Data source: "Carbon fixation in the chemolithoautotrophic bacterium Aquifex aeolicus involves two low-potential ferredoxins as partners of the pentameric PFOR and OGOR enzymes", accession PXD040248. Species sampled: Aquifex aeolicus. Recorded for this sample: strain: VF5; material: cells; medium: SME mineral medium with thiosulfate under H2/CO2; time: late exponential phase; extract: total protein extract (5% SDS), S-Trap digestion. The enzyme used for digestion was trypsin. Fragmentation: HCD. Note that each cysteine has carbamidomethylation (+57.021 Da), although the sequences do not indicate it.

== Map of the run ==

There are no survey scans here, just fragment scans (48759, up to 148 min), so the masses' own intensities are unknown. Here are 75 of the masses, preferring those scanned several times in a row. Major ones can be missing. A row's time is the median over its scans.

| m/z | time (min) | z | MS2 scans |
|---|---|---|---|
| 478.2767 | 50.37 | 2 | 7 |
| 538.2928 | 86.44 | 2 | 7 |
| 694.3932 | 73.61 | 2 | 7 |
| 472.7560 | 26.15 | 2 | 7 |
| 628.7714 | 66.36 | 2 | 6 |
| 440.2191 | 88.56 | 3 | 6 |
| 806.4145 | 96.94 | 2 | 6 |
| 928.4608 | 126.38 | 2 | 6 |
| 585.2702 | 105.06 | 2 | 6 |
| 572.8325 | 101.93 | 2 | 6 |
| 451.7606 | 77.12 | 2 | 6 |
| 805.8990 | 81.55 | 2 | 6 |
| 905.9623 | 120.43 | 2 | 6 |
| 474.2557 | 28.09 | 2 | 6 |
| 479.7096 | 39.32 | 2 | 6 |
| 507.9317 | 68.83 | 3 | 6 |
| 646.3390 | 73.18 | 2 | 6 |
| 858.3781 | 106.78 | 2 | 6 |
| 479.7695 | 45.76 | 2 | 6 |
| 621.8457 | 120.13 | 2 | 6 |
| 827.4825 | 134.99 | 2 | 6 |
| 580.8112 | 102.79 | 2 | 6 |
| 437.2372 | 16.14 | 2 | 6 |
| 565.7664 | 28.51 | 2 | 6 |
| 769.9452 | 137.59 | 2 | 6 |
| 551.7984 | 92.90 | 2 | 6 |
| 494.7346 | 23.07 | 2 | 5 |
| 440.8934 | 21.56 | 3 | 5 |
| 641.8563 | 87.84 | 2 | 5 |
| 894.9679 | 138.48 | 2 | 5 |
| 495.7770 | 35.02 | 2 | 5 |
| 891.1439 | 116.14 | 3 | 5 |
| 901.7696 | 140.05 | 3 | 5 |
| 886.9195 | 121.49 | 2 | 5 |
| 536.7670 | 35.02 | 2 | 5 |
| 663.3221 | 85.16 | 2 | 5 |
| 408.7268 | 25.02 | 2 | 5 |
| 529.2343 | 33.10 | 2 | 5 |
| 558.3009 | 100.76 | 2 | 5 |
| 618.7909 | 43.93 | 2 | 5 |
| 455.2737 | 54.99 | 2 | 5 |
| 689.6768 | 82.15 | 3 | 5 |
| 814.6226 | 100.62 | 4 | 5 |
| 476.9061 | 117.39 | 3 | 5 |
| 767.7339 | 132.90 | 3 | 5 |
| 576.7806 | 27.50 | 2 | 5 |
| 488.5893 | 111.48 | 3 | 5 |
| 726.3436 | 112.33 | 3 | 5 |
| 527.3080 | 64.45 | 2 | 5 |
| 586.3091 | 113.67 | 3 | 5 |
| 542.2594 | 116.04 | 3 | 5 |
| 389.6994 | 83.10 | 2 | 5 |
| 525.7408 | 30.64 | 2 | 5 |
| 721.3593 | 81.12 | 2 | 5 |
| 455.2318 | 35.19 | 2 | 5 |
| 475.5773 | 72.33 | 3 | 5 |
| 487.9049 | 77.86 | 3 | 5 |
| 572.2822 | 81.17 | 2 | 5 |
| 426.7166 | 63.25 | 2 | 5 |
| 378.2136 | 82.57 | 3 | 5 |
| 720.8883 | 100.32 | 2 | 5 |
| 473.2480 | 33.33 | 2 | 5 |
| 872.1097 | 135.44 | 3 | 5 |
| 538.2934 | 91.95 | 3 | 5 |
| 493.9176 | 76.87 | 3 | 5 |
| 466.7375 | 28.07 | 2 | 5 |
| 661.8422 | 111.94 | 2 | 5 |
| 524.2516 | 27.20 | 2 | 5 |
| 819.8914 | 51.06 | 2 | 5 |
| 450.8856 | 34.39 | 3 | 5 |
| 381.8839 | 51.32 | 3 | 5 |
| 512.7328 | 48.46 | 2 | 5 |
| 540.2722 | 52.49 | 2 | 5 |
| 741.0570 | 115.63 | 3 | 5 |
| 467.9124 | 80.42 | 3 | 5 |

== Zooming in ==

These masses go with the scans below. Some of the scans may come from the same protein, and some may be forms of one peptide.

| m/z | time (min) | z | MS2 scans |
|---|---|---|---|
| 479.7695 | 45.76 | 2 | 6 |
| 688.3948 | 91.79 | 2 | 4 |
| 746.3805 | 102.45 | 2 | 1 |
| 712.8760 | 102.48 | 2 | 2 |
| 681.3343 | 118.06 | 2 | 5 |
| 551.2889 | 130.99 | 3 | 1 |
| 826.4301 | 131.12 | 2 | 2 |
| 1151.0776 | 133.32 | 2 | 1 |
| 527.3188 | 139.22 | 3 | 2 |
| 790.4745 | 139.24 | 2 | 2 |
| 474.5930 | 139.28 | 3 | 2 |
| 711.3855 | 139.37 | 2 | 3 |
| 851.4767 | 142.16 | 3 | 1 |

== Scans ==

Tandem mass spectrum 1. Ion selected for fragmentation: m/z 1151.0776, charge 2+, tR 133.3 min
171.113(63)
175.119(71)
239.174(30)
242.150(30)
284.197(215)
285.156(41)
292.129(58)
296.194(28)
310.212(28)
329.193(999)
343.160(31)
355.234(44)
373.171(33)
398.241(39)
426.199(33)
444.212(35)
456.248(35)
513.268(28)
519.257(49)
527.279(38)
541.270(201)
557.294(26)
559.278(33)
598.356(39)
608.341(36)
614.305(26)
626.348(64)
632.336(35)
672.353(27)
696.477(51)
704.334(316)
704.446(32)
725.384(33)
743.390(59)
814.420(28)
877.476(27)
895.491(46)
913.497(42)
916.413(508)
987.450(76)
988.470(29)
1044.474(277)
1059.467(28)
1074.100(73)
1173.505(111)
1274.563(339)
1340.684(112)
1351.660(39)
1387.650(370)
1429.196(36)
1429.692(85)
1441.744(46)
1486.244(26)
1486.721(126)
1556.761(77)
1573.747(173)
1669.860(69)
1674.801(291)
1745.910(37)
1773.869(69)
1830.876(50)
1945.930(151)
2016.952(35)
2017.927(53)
Matches:
* SSPKEITAVVPYYAYGRQ[+0.9840]DR (prob. 35%)
* SSPKEITAVVPYYAYGRQDR isolated at M+1 (prob. 10%)
* other (prob. 55%)
The 1 Da shift has two readings: isotope or deamidation.
Protein: Ribose-phosphate pyrophosphokinase (prs, O67556), if the peptide is right
Peak annotations (top candidate):
- y1, 175.119
- y5-H2O, 614.305
- b7-H2O, 725.384
- b7, 743.390
- b8, 814.420
- b9-H2O, 895.491
- b9, 913.497
- b15, 1669.860

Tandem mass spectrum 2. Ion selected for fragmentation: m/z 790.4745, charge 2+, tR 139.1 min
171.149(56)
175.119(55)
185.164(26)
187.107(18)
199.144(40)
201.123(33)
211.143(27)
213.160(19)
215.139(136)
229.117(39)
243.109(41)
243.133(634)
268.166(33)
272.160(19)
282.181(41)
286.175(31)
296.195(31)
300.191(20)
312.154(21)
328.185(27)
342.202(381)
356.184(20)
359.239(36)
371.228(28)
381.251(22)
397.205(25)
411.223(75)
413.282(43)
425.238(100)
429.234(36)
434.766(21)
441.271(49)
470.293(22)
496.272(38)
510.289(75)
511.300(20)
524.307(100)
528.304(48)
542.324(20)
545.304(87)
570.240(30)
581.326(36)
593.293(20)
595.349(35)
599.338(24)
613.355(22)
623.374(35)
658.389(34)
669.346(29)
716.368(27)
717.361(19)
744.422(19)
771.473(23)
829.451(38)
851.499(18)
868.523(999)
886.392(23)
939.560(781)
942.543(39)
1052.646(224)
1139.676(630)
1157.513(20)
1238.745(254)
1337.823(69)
Matches:
* LEVVSIAPLIGEAIR (prob. 99%)
Protein: Ribose-phosphate pyrophosphokinase (prs, O67556)
Peak annotations:
- int. VV-CO, 171.149
- y1, 175.119
- int. VS, 187.107
- int. VV, 199.144
- int. SI, 201.123
- int. PL, 211.143
- a2, 215.139
- int. EV, 229.117
- b2, 243.133
- int. VVS-H2O, 268.166
- int. SIA, 272.160
- int. IAP, 282.181
- int. VVS, 286.175
- int. VSI, 300.191
- int. EVV, 328.185
- b3, 342.202
- y3, 359.239
- int. VSIA, 371.228
- int. PLIG, 381.251
- y8²⁺, 434.766
- b4, 441.271
- b5-H2O, 510.289
- b5, 528.304
- y5, 545.304
- int. PLIGEA, 581.326
- b6-H2O, 623.374
- y6, 658.389
- y7, 771.473
- y8-NH3, 851.499
- y8, 868.523
- y9, 939.560
- y10, 1052.646
- y11, 1139.676
- y12, 1238.745
- y13, 1337.823

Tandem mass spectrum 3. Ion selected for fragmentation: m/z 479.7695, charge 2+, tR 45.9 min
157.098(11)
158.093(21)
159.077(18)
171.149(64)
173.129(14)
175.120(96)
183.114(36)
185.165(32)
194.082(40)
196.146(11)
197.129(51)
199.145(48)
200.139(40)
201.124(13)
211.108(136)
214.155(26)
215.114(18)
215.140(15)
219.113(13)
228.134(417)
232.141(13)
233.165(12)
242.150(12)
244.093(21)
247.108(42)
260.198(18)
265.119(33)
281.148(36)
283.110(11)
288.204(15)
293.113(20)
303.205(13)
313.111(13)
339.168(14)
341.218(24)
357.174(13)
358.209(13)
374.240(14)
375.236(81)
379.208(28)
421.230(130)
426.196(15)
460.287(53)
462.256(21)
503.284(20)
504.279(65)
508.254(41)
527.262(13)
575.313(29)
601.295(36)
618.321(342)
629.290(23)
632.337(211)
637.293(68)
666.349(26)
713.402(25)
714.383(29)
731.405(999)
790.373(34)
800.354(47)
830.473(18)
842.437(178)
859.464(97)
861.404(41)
Matches:
* VQINESIR (prob. 99%)
Protein: Ribose-phosphate pyrophosphokinase (prs, O67556)
Peak annotations:
- y1-NH3, 158.093
- int. SI-CO, 173.129
- y1, 175.120
- int. SI-H2O, 183.114
- a2, 200.139
- int. SI, 201.124
- b2-NH3, 211.108
- int. QI-CO, 214.155
- b2, 228.134
- int. QI, 242.150
- int. NE, 244.093
- y2, 288.204
- int. INE-H2O, 339.168
- b3, 341.218
- int. INE, 357.174
- y3-NH3, 358.209
- y3, 375.236
- y7-H2O²⁺, 421.230
- y4, 504.279
- y5-NH3, 601.295
- y5, 618.321
- y6-H2O, 713.402
- y6-NH3, 714.383
- y6, 731.405
- y7-NH3, 842.437
- y7, 859.464
Further peaks fit a co-eluting peptide: GTYEEFGR/2 at m/z 479.72, with b2 159.077, y2 232.141, y3 379.208, y4 508.254, y5 637.293, y6 800.354

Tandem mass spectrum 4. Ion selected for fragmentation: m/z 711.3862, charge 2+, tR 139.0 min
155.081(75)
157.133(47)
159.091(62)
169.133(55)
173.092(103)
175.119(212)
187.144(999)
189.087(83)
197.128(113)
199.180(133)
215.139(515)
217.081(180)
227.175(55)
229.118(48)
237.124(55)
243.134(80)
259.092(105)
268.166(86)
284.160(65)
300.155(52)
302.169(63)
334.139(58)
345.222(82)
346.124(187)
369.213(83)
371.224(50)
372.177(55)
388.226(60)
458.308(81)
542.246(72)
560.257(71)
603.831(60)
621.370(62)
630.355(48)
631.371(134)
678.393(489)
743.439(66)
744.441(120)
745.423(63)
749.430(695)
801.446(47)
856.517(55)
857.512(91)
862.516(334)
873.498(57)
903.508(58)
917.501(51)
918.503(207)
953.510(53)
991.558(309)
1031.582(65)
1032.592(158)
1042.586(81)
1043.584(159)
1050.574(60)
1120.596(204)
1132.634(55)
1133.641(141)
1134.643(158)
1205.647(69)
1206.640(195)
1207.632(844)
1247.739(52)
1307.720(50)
Matches:
* TLSEEIAGYLGLR (prob. 99%)
Protein: Ribose-phosphate pyrophosphokinase (prs, O67556)
Peak annotations:
- y1, 175.119
- a2, 187.144
- int. SE-CO, 189.087
- b2-H2O, 197.128
- b2, 215.139
- int. SE, 217.081
- int. EI, 243.134
- int. EE, 259.092
- b3-H2O, 284.160
- b3, 302.169
- y3, 345.222
- int. SEE, 346.124
- int. EEI, 372.177
- y4, 458.308
- b5-H2O, 542.246
- b5, 560.257
- y5, 621.370
- y6, 678.393
- y7, 749.430
- y8, 862.516
- y9, 991.558
- y10, 1120.596
- y11, 1207.632

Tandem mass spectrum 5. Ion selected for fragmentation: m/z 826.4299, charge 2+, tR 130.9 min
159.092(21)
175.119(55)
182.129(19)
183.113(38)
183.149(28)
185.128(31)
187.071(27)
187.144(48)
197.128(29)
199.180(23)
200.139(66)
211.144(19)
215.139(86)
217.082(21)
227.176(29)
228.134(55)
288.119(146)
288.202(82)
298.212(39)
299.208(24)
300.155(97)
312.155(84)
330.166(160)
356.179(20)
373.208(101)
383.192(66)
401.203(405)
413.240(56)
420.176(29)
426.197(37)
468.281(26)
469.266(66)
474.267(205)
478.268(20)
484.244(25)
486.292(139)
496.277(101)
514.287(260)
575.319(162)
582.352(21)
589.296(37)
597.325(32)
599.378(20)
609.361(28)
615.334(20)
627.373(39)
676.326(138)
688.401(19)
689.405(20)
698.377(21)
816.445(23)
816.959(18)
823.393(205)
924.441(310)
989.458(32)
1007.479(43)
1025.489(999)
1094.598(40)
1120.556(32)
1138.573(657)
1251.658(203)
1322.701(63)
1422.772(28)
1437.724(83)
Matches:
* LTDALITTFSDGEIR (prob. 99%)
Protein: Ribose-phosphate pyrophosphokinase (prs, O67556)
Peak annotations:
- y1, 175.119
- int. AL, 185.128
- int. DA, 187.071
- a2, 187.144
- b2-H2O, 197.128
- int. LI-CO, 199.180
- b2, 215.139
- int. TD, 217.082
- int. LI, 227.176
- int. TDA, 288.119
- y2, 288.202
- int. ALI, 298.212
- int. DAL, 300.155
- b3-H2O, 312.155
- b3, 330.166
- a4, 373.208
- b4-H2O, 383.192
- b4, 401.203
- int. DALI, 413.240
- y4, 474.267
- a5, 486.292
- b5-H2O, 496.277
- b5, 514.287
- y5, 589.296
- a6, 599.378
- b6-H2O, 609.361
- b6, 627.373
- y6, 676.326
- y7, 823.393
- y8, 924.441
- y9-H2O, 1007.479
- y9, 1025.489
- y10-H2O, 1120.556
- y10, 1138.573
- y11, 1251.658
- y12, 1322.701
- y13, 1437.724

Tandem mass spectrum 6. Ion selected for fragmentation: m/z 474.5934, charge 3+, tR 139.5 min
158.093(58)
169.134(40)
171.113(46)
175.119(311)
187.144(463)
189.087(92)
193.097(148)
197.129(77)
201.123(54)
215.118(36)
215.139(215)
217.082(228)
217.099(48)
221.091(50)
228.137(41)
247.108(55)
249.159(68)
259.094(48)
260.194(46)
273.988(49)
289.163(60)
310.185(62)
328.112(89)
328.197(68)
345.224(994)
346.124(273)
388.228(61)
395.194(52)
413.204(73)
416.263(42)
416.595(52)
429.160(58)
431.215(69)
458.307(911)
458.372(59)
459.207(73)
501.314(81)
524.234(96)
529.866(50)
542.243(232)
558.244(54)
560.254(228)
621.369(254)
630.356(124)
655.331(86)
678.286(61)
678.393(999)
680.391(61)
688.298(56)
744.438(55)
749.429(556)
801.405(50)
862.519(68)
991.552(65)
The same neutral mass as scan 4, in a different charge state and at about the same time. The peaks in common include that scan's y1, y3, y4, y5, y6, y7, y8 and y9.
Matches:
* TLSEEIAGYLGLR (prob. 99%)
Protein: Ribose-phosphate pyrophosphokinase (prs, O67556)
Peak annotations:
- y1-NH3, 158.093
- int. LG, 171.113
- y1, 175.119
- a2, 187.144
- int. SE-CO, 189.087
- int. GY-CO, 193.097
- b2-H2O, 197.129
- int. LS, 201.123
- b2, 215.139
- int. SE, 217.082
- int. GY, 221.091
- int. EE, 259.094
- int. SEE-H2O, 328.112
- y3-NH3, 328.197
- y3, 345.224
- int. SEE, 346.124
- b4-H2O, 413.204
- b4, 431.215
- y4, 458.307
- int. LSEE, 459.207
- b5-H2O, 542.243
- b5, 560.254
- y5, 621.369
- b6-H2O, 655.331
- y6, 678.393
- y7, 749.429
- b8, 801.405
- y8, 862.519
- y9, 991.552

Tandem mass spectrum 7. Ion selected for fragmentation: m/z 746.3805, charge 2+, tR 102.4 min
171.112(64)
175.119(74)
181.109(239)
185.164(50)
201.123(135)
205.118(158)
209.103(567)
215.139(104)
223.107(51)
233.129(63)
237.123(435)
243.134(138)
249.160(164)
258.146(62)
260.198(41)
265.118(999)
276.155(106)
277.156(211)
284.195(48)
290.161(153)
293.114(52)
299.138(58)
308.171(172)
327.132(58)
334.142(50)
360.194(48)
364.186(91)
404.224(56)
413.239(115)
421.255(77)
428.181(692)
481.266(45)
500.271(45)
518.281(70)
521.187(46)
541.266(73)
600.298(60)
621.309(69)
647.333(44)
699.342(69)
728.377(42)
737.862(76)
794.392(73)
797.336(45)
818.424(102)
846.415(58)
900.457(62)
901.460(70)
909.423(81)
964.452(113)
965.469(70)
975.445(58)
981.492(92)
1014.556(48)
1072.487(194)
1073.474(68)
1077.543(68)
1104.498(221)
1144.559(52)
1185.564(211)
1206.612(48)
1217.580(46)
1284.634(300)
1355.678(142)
Matches: unidentified
Part of the spectrum fits: HAVLYDFEEIEK/2 at m/z 746.87, with b2 209.103, y2 276.155, b3 308.171, b4 421.255, y4 518.281, b6 699.342, y6 794.392, b7 846.415, y7 909.423, y8 1072.487, b9 1104.498, y9 1185.564, b10 1217.580, y10 1284.634, y11 1355.678

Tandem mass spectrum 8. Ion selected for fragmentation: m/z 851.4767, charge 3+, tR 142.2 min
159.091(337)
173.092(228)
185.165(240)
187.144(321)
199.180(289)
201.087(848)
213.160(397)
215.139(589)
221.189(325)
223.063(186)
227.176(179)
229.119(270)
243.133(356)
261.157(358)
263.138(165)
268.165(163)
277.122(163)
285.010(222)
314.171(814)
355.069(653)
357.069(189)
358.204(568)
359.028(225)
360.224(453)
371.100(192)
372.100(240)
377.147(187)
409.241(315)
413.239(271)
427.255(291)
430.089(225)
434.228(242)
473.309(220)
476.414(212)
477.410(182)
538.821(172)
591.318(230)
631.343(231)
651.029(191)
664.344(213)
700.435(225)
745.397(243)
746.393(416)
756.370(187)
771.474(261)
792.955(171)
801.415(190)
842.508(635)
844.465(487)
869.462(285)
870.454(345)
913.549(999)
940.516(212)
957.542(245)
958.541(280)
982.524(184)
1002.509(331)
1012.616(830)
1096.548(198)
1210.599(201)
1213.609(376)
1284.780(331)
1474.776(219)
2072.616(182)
Matches:
* EAIIVDDIIDTAGTLVAAANLLVNK (prob. 99%)
Protein: Ribose-phosphate pyrophosphokinase (prs, O67556)
Peak annotations:
- a2, 173.092
- b2, 201.087
- y2, 261.157
- b3, 314.171
- y3, 360.224
- b4-H2O, 409.241
- b4, 427.255
- y4, 473.309
- y6, 700.435
- b7, 756.370
- y7, 771.474
- y8, 842.508
- b8, 869.462
- y9, 913.549
- y10, 1012.616

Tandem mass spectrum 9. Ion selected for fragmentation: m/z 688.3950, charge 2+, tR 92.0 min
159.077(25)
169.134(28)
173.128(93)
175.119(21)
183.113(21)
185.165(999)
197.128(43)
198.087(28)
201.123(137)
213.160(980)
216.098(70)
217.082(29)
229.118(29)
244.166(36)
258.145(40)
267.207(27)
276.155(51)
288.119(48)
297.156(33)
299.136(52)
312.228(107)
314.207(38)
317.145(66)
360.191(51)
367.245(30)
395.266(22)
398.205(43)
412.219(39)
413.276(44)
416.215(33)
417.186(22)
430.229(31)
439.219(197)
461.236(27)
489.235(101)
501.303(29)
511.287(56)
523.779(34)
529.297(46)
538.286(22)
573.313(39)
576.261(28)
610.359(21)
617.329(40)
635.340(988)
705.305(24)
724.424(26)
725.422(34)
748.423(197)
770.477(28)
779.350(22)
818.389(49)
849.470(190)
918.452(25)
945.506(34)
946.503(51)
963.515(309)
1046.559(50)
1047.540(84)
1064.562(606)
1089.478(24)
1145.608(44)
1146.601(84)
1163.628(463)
Matches:
* VIVTNTLPVYEK (prob. 99%)
Protein: Ribose-phosphate pyrophosphokinase (prs, O67556)
Peak annotations:
- int. PV-CO, 169.134
- int. VT-CO, 173.128
- int. VT-H2O, 183.113
- a2, 185.165
- int. PV, 197.128
- int. TN-H2O, 198.087
- int. VT, 201.123
- b2, 213.160
- int. TN, 216.098
- y2-H2O, 258.145
- y2, 276.155
- int. TNT-H2O, 299.136
- b3, 312.228
- int. IVT, 314.207
- int. TNT, 317.145
- int. PVY, 360.191
- b4-H2O, 395.266
- b4, 413.276
- int. VTNT, 416.215
- int. TNTL, 430.229
- y3, 439.219
- int. PVYE, 489.235
- y9-H2O²⁺, 523.779
- y4, 538.286
- y10-H2O²⁺, 573.313
- b6-H2O, 610.359
- y5-H2O, 617.329
- y5, 635.340
- b7-NH3, 724.424
- y6, 748.423
- y7, 849.470
- y8-H2O, 945.506
- y8, 963.515
- y9-H2O, 1046.559
- y9-NH3, 1047.540
- y9, 1064.562
- y10-NH3, 1146.601
- y10, 1163.628

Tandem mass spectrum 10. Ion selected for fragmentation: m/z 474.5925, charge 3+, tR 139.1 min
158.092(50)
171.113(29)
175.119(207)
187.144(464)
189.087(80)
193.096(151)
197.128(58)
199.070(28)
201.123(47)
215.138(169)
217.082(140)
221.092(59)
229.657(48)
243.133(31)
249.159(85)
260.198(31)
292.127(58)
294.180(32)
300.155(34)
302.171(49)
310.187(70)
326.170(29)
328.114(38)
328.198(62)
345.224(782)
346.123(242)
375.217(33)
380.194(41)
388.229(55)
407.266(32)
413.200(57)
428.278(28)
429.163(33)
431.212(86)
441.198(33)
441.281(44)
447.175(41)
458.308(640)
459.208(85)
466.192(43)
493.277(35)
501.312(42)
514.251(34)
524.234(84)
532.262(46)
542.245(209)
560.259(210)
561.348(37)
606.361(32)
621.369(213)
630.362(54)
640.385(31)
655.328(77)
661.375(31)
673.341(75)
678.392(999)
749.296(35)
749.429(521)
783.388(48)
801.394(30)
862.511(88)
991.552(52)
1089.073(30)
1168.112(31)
The same neutral mass as scan 4, in a different charge state and at about the same time. Shared peaks include scan 4's y1, y3, y4, y5, y6, y7, y8 and y9.
Matches:
* TLSEEIAGYLGLR (prob. 99%)
Protein: Ribose-phosphate pyrophosphokinase (prs, O67556)
Peak annotations:
- y1-NH3, 158.092
- int. LG, 171.113
- y1, 175.119
- a2, 187.144
- int. SE-CO, 189.087
- int. GY-CO, 193.096
- b2-H2O, 197.128
- int. SE-H2O, 199.070
- int. LS, 201.123
- b2, 215.138
- int. SE, 217.082
- int. GY, 221.092
- y4²⁺, 229.657
- int. EI, 243.133
- int. AGY, 292.127
- b3, 302.171
- int. SEE-H2O, 328.114
- y3-NH3, 328.198
- y3, 345.224
- int. SEE, 346.123
- y7²⁺, 375.217
- b4-H2O, 413.200
- b4, 431.212
- y4-NH3, 441.281
- y4, 458.308
- int. LSEE, 459.208
- a5, 532.262
- b5-H2O, 542.245
- b5, 560.259
- y5, 621.369
- b6-H2O, 655.328
- b6, 673.341
- y6, 678.392
- y7, 749.429
- b8-H2O, 783.388
- b8, 801.394
- y8, 862.511
- y9, 991.552

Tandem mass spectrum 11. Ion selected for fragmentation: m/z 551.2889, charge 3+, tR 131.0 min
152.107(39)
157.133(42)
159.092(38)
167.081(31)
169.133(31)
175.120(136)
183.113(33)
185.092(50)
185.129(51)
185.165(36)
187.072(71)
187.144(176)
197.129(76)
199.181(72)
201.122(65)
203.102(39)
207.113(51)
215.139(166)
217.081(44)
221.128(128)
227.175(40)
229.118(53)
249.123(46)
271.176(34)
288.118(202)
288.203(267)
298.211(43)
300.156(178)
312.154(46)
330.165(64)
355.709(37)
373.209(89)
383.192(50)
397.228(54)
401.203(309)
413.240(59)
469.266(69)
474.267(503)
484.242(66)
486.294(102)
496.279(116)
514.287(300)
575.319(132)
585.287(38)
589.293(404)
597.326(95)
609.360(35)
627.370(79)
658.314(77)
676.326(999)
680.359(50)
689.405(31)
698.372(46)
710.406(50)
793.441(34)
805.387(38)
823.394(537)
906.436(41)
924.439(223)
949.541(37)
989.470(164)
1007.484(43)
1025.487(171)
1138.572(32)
Same neutral mass as scan 5, at another charge and at about the same time. Recurring here: that scan's y2, y4, y5, y6, y7, y8, y9 and y10.
Matches:
* LTDALITTFSDGEIR (prob. 99%)
Protein: Ribose-phosphate pyrophosphokinase (prs, O67556)
Peak annotations:
- int. AL-CO, 157.133
- y1, 175.120
- int. TT-H2O, 185.092
- int. AL, 185.129
- int. DA, 187.072
- a2, 187.144
- b2-H2O, 197.129
- int. LI-CO, 199.181
- int. TT, 203.102
- b2, 215.139
- int. TD, 217.081
- int. TF-CO, 221.128
- int. LI, 227.175
- int. TF, 249.123
- y2-NH3, 271.176
- int. TDA, 288.118
- y2, 288.203
- int. ALI, 298.211
- int. DAL, 300.156
- b3-H2O, 312.154
- b3, 330.165
- a4, 373.209
- b4-H2O, 383.192
- b4, 401.203
- int. DALI, 413.240
- y4, 474.267
- a5, 486.294
- b5-H2O, 496.279
- b5, 514.287
- y5, 589.293
- b6-H2O, 609.360
- b6, 627.370
- y6-H2O, 658.314
- y6, 676.326
- b7-H2O, 710.406
- y7-H2O, 805.387
- y7, 823.394
- y8-H2O, 906.436
- y8, 924.439
- y9-H2O, 1007.484
- y9, 1025.487
- y10, 1138.572

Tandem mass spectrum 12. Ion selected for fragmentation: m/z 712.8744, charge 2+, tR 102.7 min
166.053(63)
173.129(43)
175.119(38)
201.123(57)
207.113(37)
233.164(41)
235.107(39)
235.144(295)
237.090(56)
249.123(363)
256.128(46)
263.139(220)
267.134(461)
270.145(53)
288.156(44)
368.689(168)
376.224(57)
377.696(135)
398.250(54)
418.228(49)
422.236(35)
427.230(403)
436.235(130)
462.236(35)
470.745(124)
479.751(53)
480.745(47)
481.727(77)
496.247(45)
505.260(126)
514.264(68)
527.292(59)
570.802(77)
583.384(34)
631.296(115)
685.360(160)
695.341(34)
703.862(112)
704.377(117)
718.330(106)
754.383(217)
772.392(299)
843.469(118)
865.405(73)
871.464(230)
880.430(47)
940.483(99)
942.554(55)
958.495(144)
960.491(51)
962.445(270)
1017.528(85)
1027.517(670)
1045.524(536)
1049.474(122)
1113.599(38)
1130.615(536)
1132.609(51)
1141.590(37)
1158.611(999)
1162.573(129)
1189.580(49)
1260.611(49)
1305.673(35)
Matches:
* RIQEGTSVSSLFT (prob. 99%)
Protein: Ribose-phosphate pyrophosphokinase (prs, O67556)
Peak annotations:
- int. SL-CO, 173.129
- int. SL, 201.123
- y2-H2O, 249.123
- y2, 267.134
- int. TSV-H2O, 270.145
- int. TSV, 288.156
- b7-H2O²⁺, 377.696
- b3, 398.250
- b8-H2O²⁺, 427.230
- b8²⁺, 436.235
- b9-H2O²⁺, 470.745
- b9²⁺, 479.751
- b10-H2O²⁺, 514.264
- b4, 527.292
- b11-H2O²⁺, 570.802
- b6, 685.360
- parent-H2O²⁺, 703.862
- b7-H2O, 754.383
- b7, 772.392
- a8, 843.469
- b8, 871.464
- b9-H2O, 940.483
- b9, 958.495
- a10, 1017.528
- b10-H2O, 1027.517
- b10, 1045.524
- a11, 1130.615
- b11-NH3, 1141.590
- b11, 1158.611
- b12, 1305.673
Further peaks fit a co-eluting peptide: YVLSPFSPEEEK/2 at m/z 712.85, with b2 263.139, b3 376.224, y5 631.296, y6 718.330, y8 962.445, y9 1049.474

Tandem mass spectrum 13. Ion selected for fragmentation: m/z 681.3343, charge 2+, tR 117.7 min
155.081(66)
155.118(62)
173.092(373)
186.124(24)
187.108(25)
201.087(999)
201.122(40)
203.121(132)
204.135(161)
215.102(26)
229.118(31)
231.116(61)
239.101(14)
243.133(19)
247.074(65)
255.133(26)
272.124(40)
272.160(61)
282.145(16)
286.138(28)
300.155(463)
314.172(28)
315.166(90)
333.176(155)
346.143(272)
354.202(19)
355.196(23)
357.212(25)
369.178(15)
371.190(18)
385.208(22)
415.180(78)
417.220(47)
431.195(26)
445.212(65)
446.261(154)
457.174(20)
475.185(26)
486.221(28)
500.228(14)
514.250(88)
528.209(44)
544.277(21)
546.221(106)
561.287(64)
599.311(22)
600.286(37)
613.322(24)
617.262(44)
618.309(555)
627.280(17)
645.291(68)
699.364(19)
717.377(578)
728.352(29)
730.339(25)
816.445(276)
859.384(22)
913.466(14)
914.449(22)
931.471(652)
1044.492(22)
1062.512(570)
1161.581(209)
Matches:
* AEVMDVVGDIEGK (prob. 99%)
Protein: Ribose-phosphate pyrophosphokinase (prs, O67556)
Peak annotations:
- a2, 173.092
- y2-H2O, 186.124
- y2-NH3, 187.108
- b2, 201.087
- int. EV-CO, 201.122
- int. VM-CO, 203.121
- y2, 204.135
- int. DV, 215.102
- int. EV, 229.118
- int. VM, 231.116
- int. IE, 243.133
- int. MD, 247.074
- int. VGD, 272.124
- a3, 272.160
- b3-H2O, 282.145
- int. GDI, 286.138
- b3, 300.155
- int. DVV, 314.172
- y3-H2O, 315.166
- y3, 333.176
- int. VMD, 346.143
- int. DVVG, 371.190
- int. VGDI, 385.208
- int. GDIE, 415.180
- b4, 431.195
- int. VMDV, 445.212
- y4, 446.261
- int. EVMD, 475.185
- b5-H2O, 528.209
- b5, 546.221
- y5, 561.287
- y6, 618.309
- b6-H2O, 627.280
- b6, 645.291
- y7-H2O, 699.364
- y7, 717.377
- y8, 816.445
- y9-H2O, 913.466
- y9-NH3, 914.449
- y9, 931.471
- y10, 1062.512
- y11, 1161.581

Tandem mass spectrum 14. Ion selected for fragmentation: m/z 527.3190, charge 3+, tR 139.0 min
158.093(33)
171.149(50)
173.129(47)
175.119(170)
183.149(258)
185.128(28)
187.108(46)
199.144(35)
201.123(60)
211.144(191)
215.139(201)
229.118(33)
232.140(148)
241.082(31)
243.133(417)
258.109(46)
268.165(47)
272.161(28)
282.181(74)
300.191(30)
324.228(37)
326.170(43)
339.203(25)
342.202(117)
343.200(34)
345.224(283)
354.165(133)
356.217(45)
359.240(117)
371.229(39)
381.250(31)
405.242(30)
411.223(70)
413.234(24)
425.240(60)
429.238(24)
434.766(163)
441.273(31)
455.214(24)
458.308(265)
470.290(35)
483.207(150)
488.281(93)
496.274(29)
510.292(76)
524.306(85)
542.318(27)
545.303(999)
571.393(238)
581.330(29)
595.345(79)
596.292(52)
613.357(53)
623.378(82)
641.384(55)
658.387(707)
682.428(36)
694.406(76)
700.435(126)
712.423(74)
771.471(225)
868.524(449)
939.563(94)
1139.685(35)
Same neutral mass as scan 2, in a different charge state and at about the same time. Recurring here: that scan's y3, y5, y6, y7, y8, y8²⁺, y9 and y11.
Matches:
* LEVVSIAPLIGEAIR (prob. 99%)
Protein: Ribose-phosphate pyrophosphokinase (prs, O67556)
Peak annotations:
- y1-NH3, 158.093
- int. VV-CO, 171.149
- int. SI-CO, 173.129
- y1, 175.119
- int. PL-CO, 183.149
- int. IA, 185.128
- int. VS, 187.108
- int. VV, 199.144
- int. SI, 201.123
- int. PL, 211.144
- a2, 215.139
- int. EV, 229.118
- b2, 243.133
- int. GEA, 258.109
- int. SIA, 272.161
- int. IAP, 282.181
- int. VSI, 300.191
- int. PLI, 324.228
- b3, 342.202
- y3, 359.240
- int. VSIA, 371.229
- int. PLIG, 381.250
- y8²⁺, 434.766
- b4, 441.273
- y4, 488.281
- b5-H2O, 510.292
- y5, 545.303
- int. PLIGEA, 581.330
- b6-H2O, 623.378
- b6, 641.384
- y6, 658.387
- b7-H2O, 694.406
- b7, 712.423
- y7, 771.471
- y8, 868.524
- y9, 939.563
- y11, 1139.685

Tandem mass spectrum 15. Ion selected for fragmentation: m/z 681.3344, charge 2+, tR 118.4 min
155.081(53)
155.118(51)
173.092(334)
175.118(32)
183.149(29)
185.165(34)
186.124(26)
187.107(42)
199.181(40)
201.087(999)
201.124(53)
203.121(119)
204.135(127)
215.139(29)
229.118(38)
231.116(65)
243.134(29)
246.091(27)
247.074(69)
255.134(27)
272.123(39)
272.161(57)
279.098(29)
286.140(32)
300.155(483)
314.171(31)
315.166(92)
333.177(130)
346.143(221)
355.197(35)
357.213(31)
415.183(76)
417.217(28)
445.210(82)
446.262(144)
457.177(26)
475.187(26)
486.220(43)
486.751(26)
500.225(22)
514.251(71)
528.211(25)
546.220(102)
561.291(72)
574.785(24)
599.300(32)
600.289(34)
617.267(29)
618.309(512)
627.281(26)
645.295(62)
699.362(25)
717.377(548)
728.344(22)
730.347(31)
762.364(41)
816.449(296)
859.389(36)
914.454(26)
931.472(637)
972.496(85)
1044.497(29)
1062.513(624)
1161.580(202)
The same precursor as scan 13. Recurring here: that scan's y4, y5, y6, y7, y8, y9, y10 and y11.
Matches:
* AEVMDVVGDIEGK (prob. 99%)
Protein: Ribose-phosphate pyrophosphokinase (prs, O67556)
Peak annotations:
- a2, 173.092
- y2-H2O, 186.124
- y2-NH3, 187.107
- b2, 201.087
- int. EV-CO, 201.124
- int. VM-CO, 203.121
- y2, 204.135
- int. IE-CO, 215.139
- int. EV, 229.118
- int. VM, 231.116
- int. IE, 243.134
- int. MD, 247.074
- int. VGD, 272.123
- a3, 272.161
- int. GDI, 286.140
- b3, 300.155
- int. DVV, 314.171
- y3-H2O, 315.166
- y3, 333.177
- int. VMD, 346.143
- int. GDIE, 415.183
- int. VMDV, 445.210
- y4, 446.262
- int. EVMD, 475.187
- b5-H2O, 528.211
- b5, 546.220
- y5, 561.291
- y6, 618.309
- b6-H2O, 627.281
- b6, 645.295
- y7-H2O, 699.362
- y7, 717.377
- y8, 816.449
- y9-NH3, 914.454
- y9, 931.472
- y10-H2O, 1044.497
- y10, 1062.513
- y11, 1161.580

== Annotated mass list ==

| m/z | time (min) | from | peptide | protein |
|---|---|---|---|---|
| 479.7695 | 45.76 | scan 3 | VQINESIR | prs |
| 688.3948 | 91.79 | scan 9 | VIVTNTLPVYEK | prs |
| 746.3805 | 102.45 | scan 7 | unknown | - |
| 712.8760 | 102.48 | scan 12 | RIQEGTSVSSLFT | prs |
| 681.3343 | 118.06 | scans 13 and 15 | AEVMDVVGDIEGK | prs |
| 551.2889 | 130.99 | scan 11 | LTDALITTFSDGEIR | prs |
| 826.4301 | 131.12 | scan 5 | LTDALITTFSDGEIR | prs |
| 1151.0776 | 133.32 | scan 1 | SSPKEITAVVPYYAYGRQ[+0.9840]DR (only a guess) | prs, if the peptide is right |
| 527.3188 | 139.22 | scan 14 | LEVVSIAPLIGEAIR | prs |
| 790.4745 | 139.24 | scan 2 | LEVVSIAPLIGEAIR | prs |
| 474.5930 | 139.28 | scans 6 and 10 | TLSEEIAGYLGLR | prs |
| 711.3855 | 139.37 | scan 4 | TLSEEIAGYLGLR | prs |
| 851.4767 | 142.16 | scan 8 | EAIIVDDIIDTAGTLVAAANLLVNK | prs |

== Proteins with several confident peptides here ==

- Scans 2, 3, 4, 5, 6, 8, 9, 10, 11, 12, 13, 14 and 15: 8 peptides of Ribose-phosphate pyrophosphokinase (prs, O67556). These scans cover residues 14-49, 201-238, 268-279 and 284-311 of its 311 residues. Scan 1 may belong here too.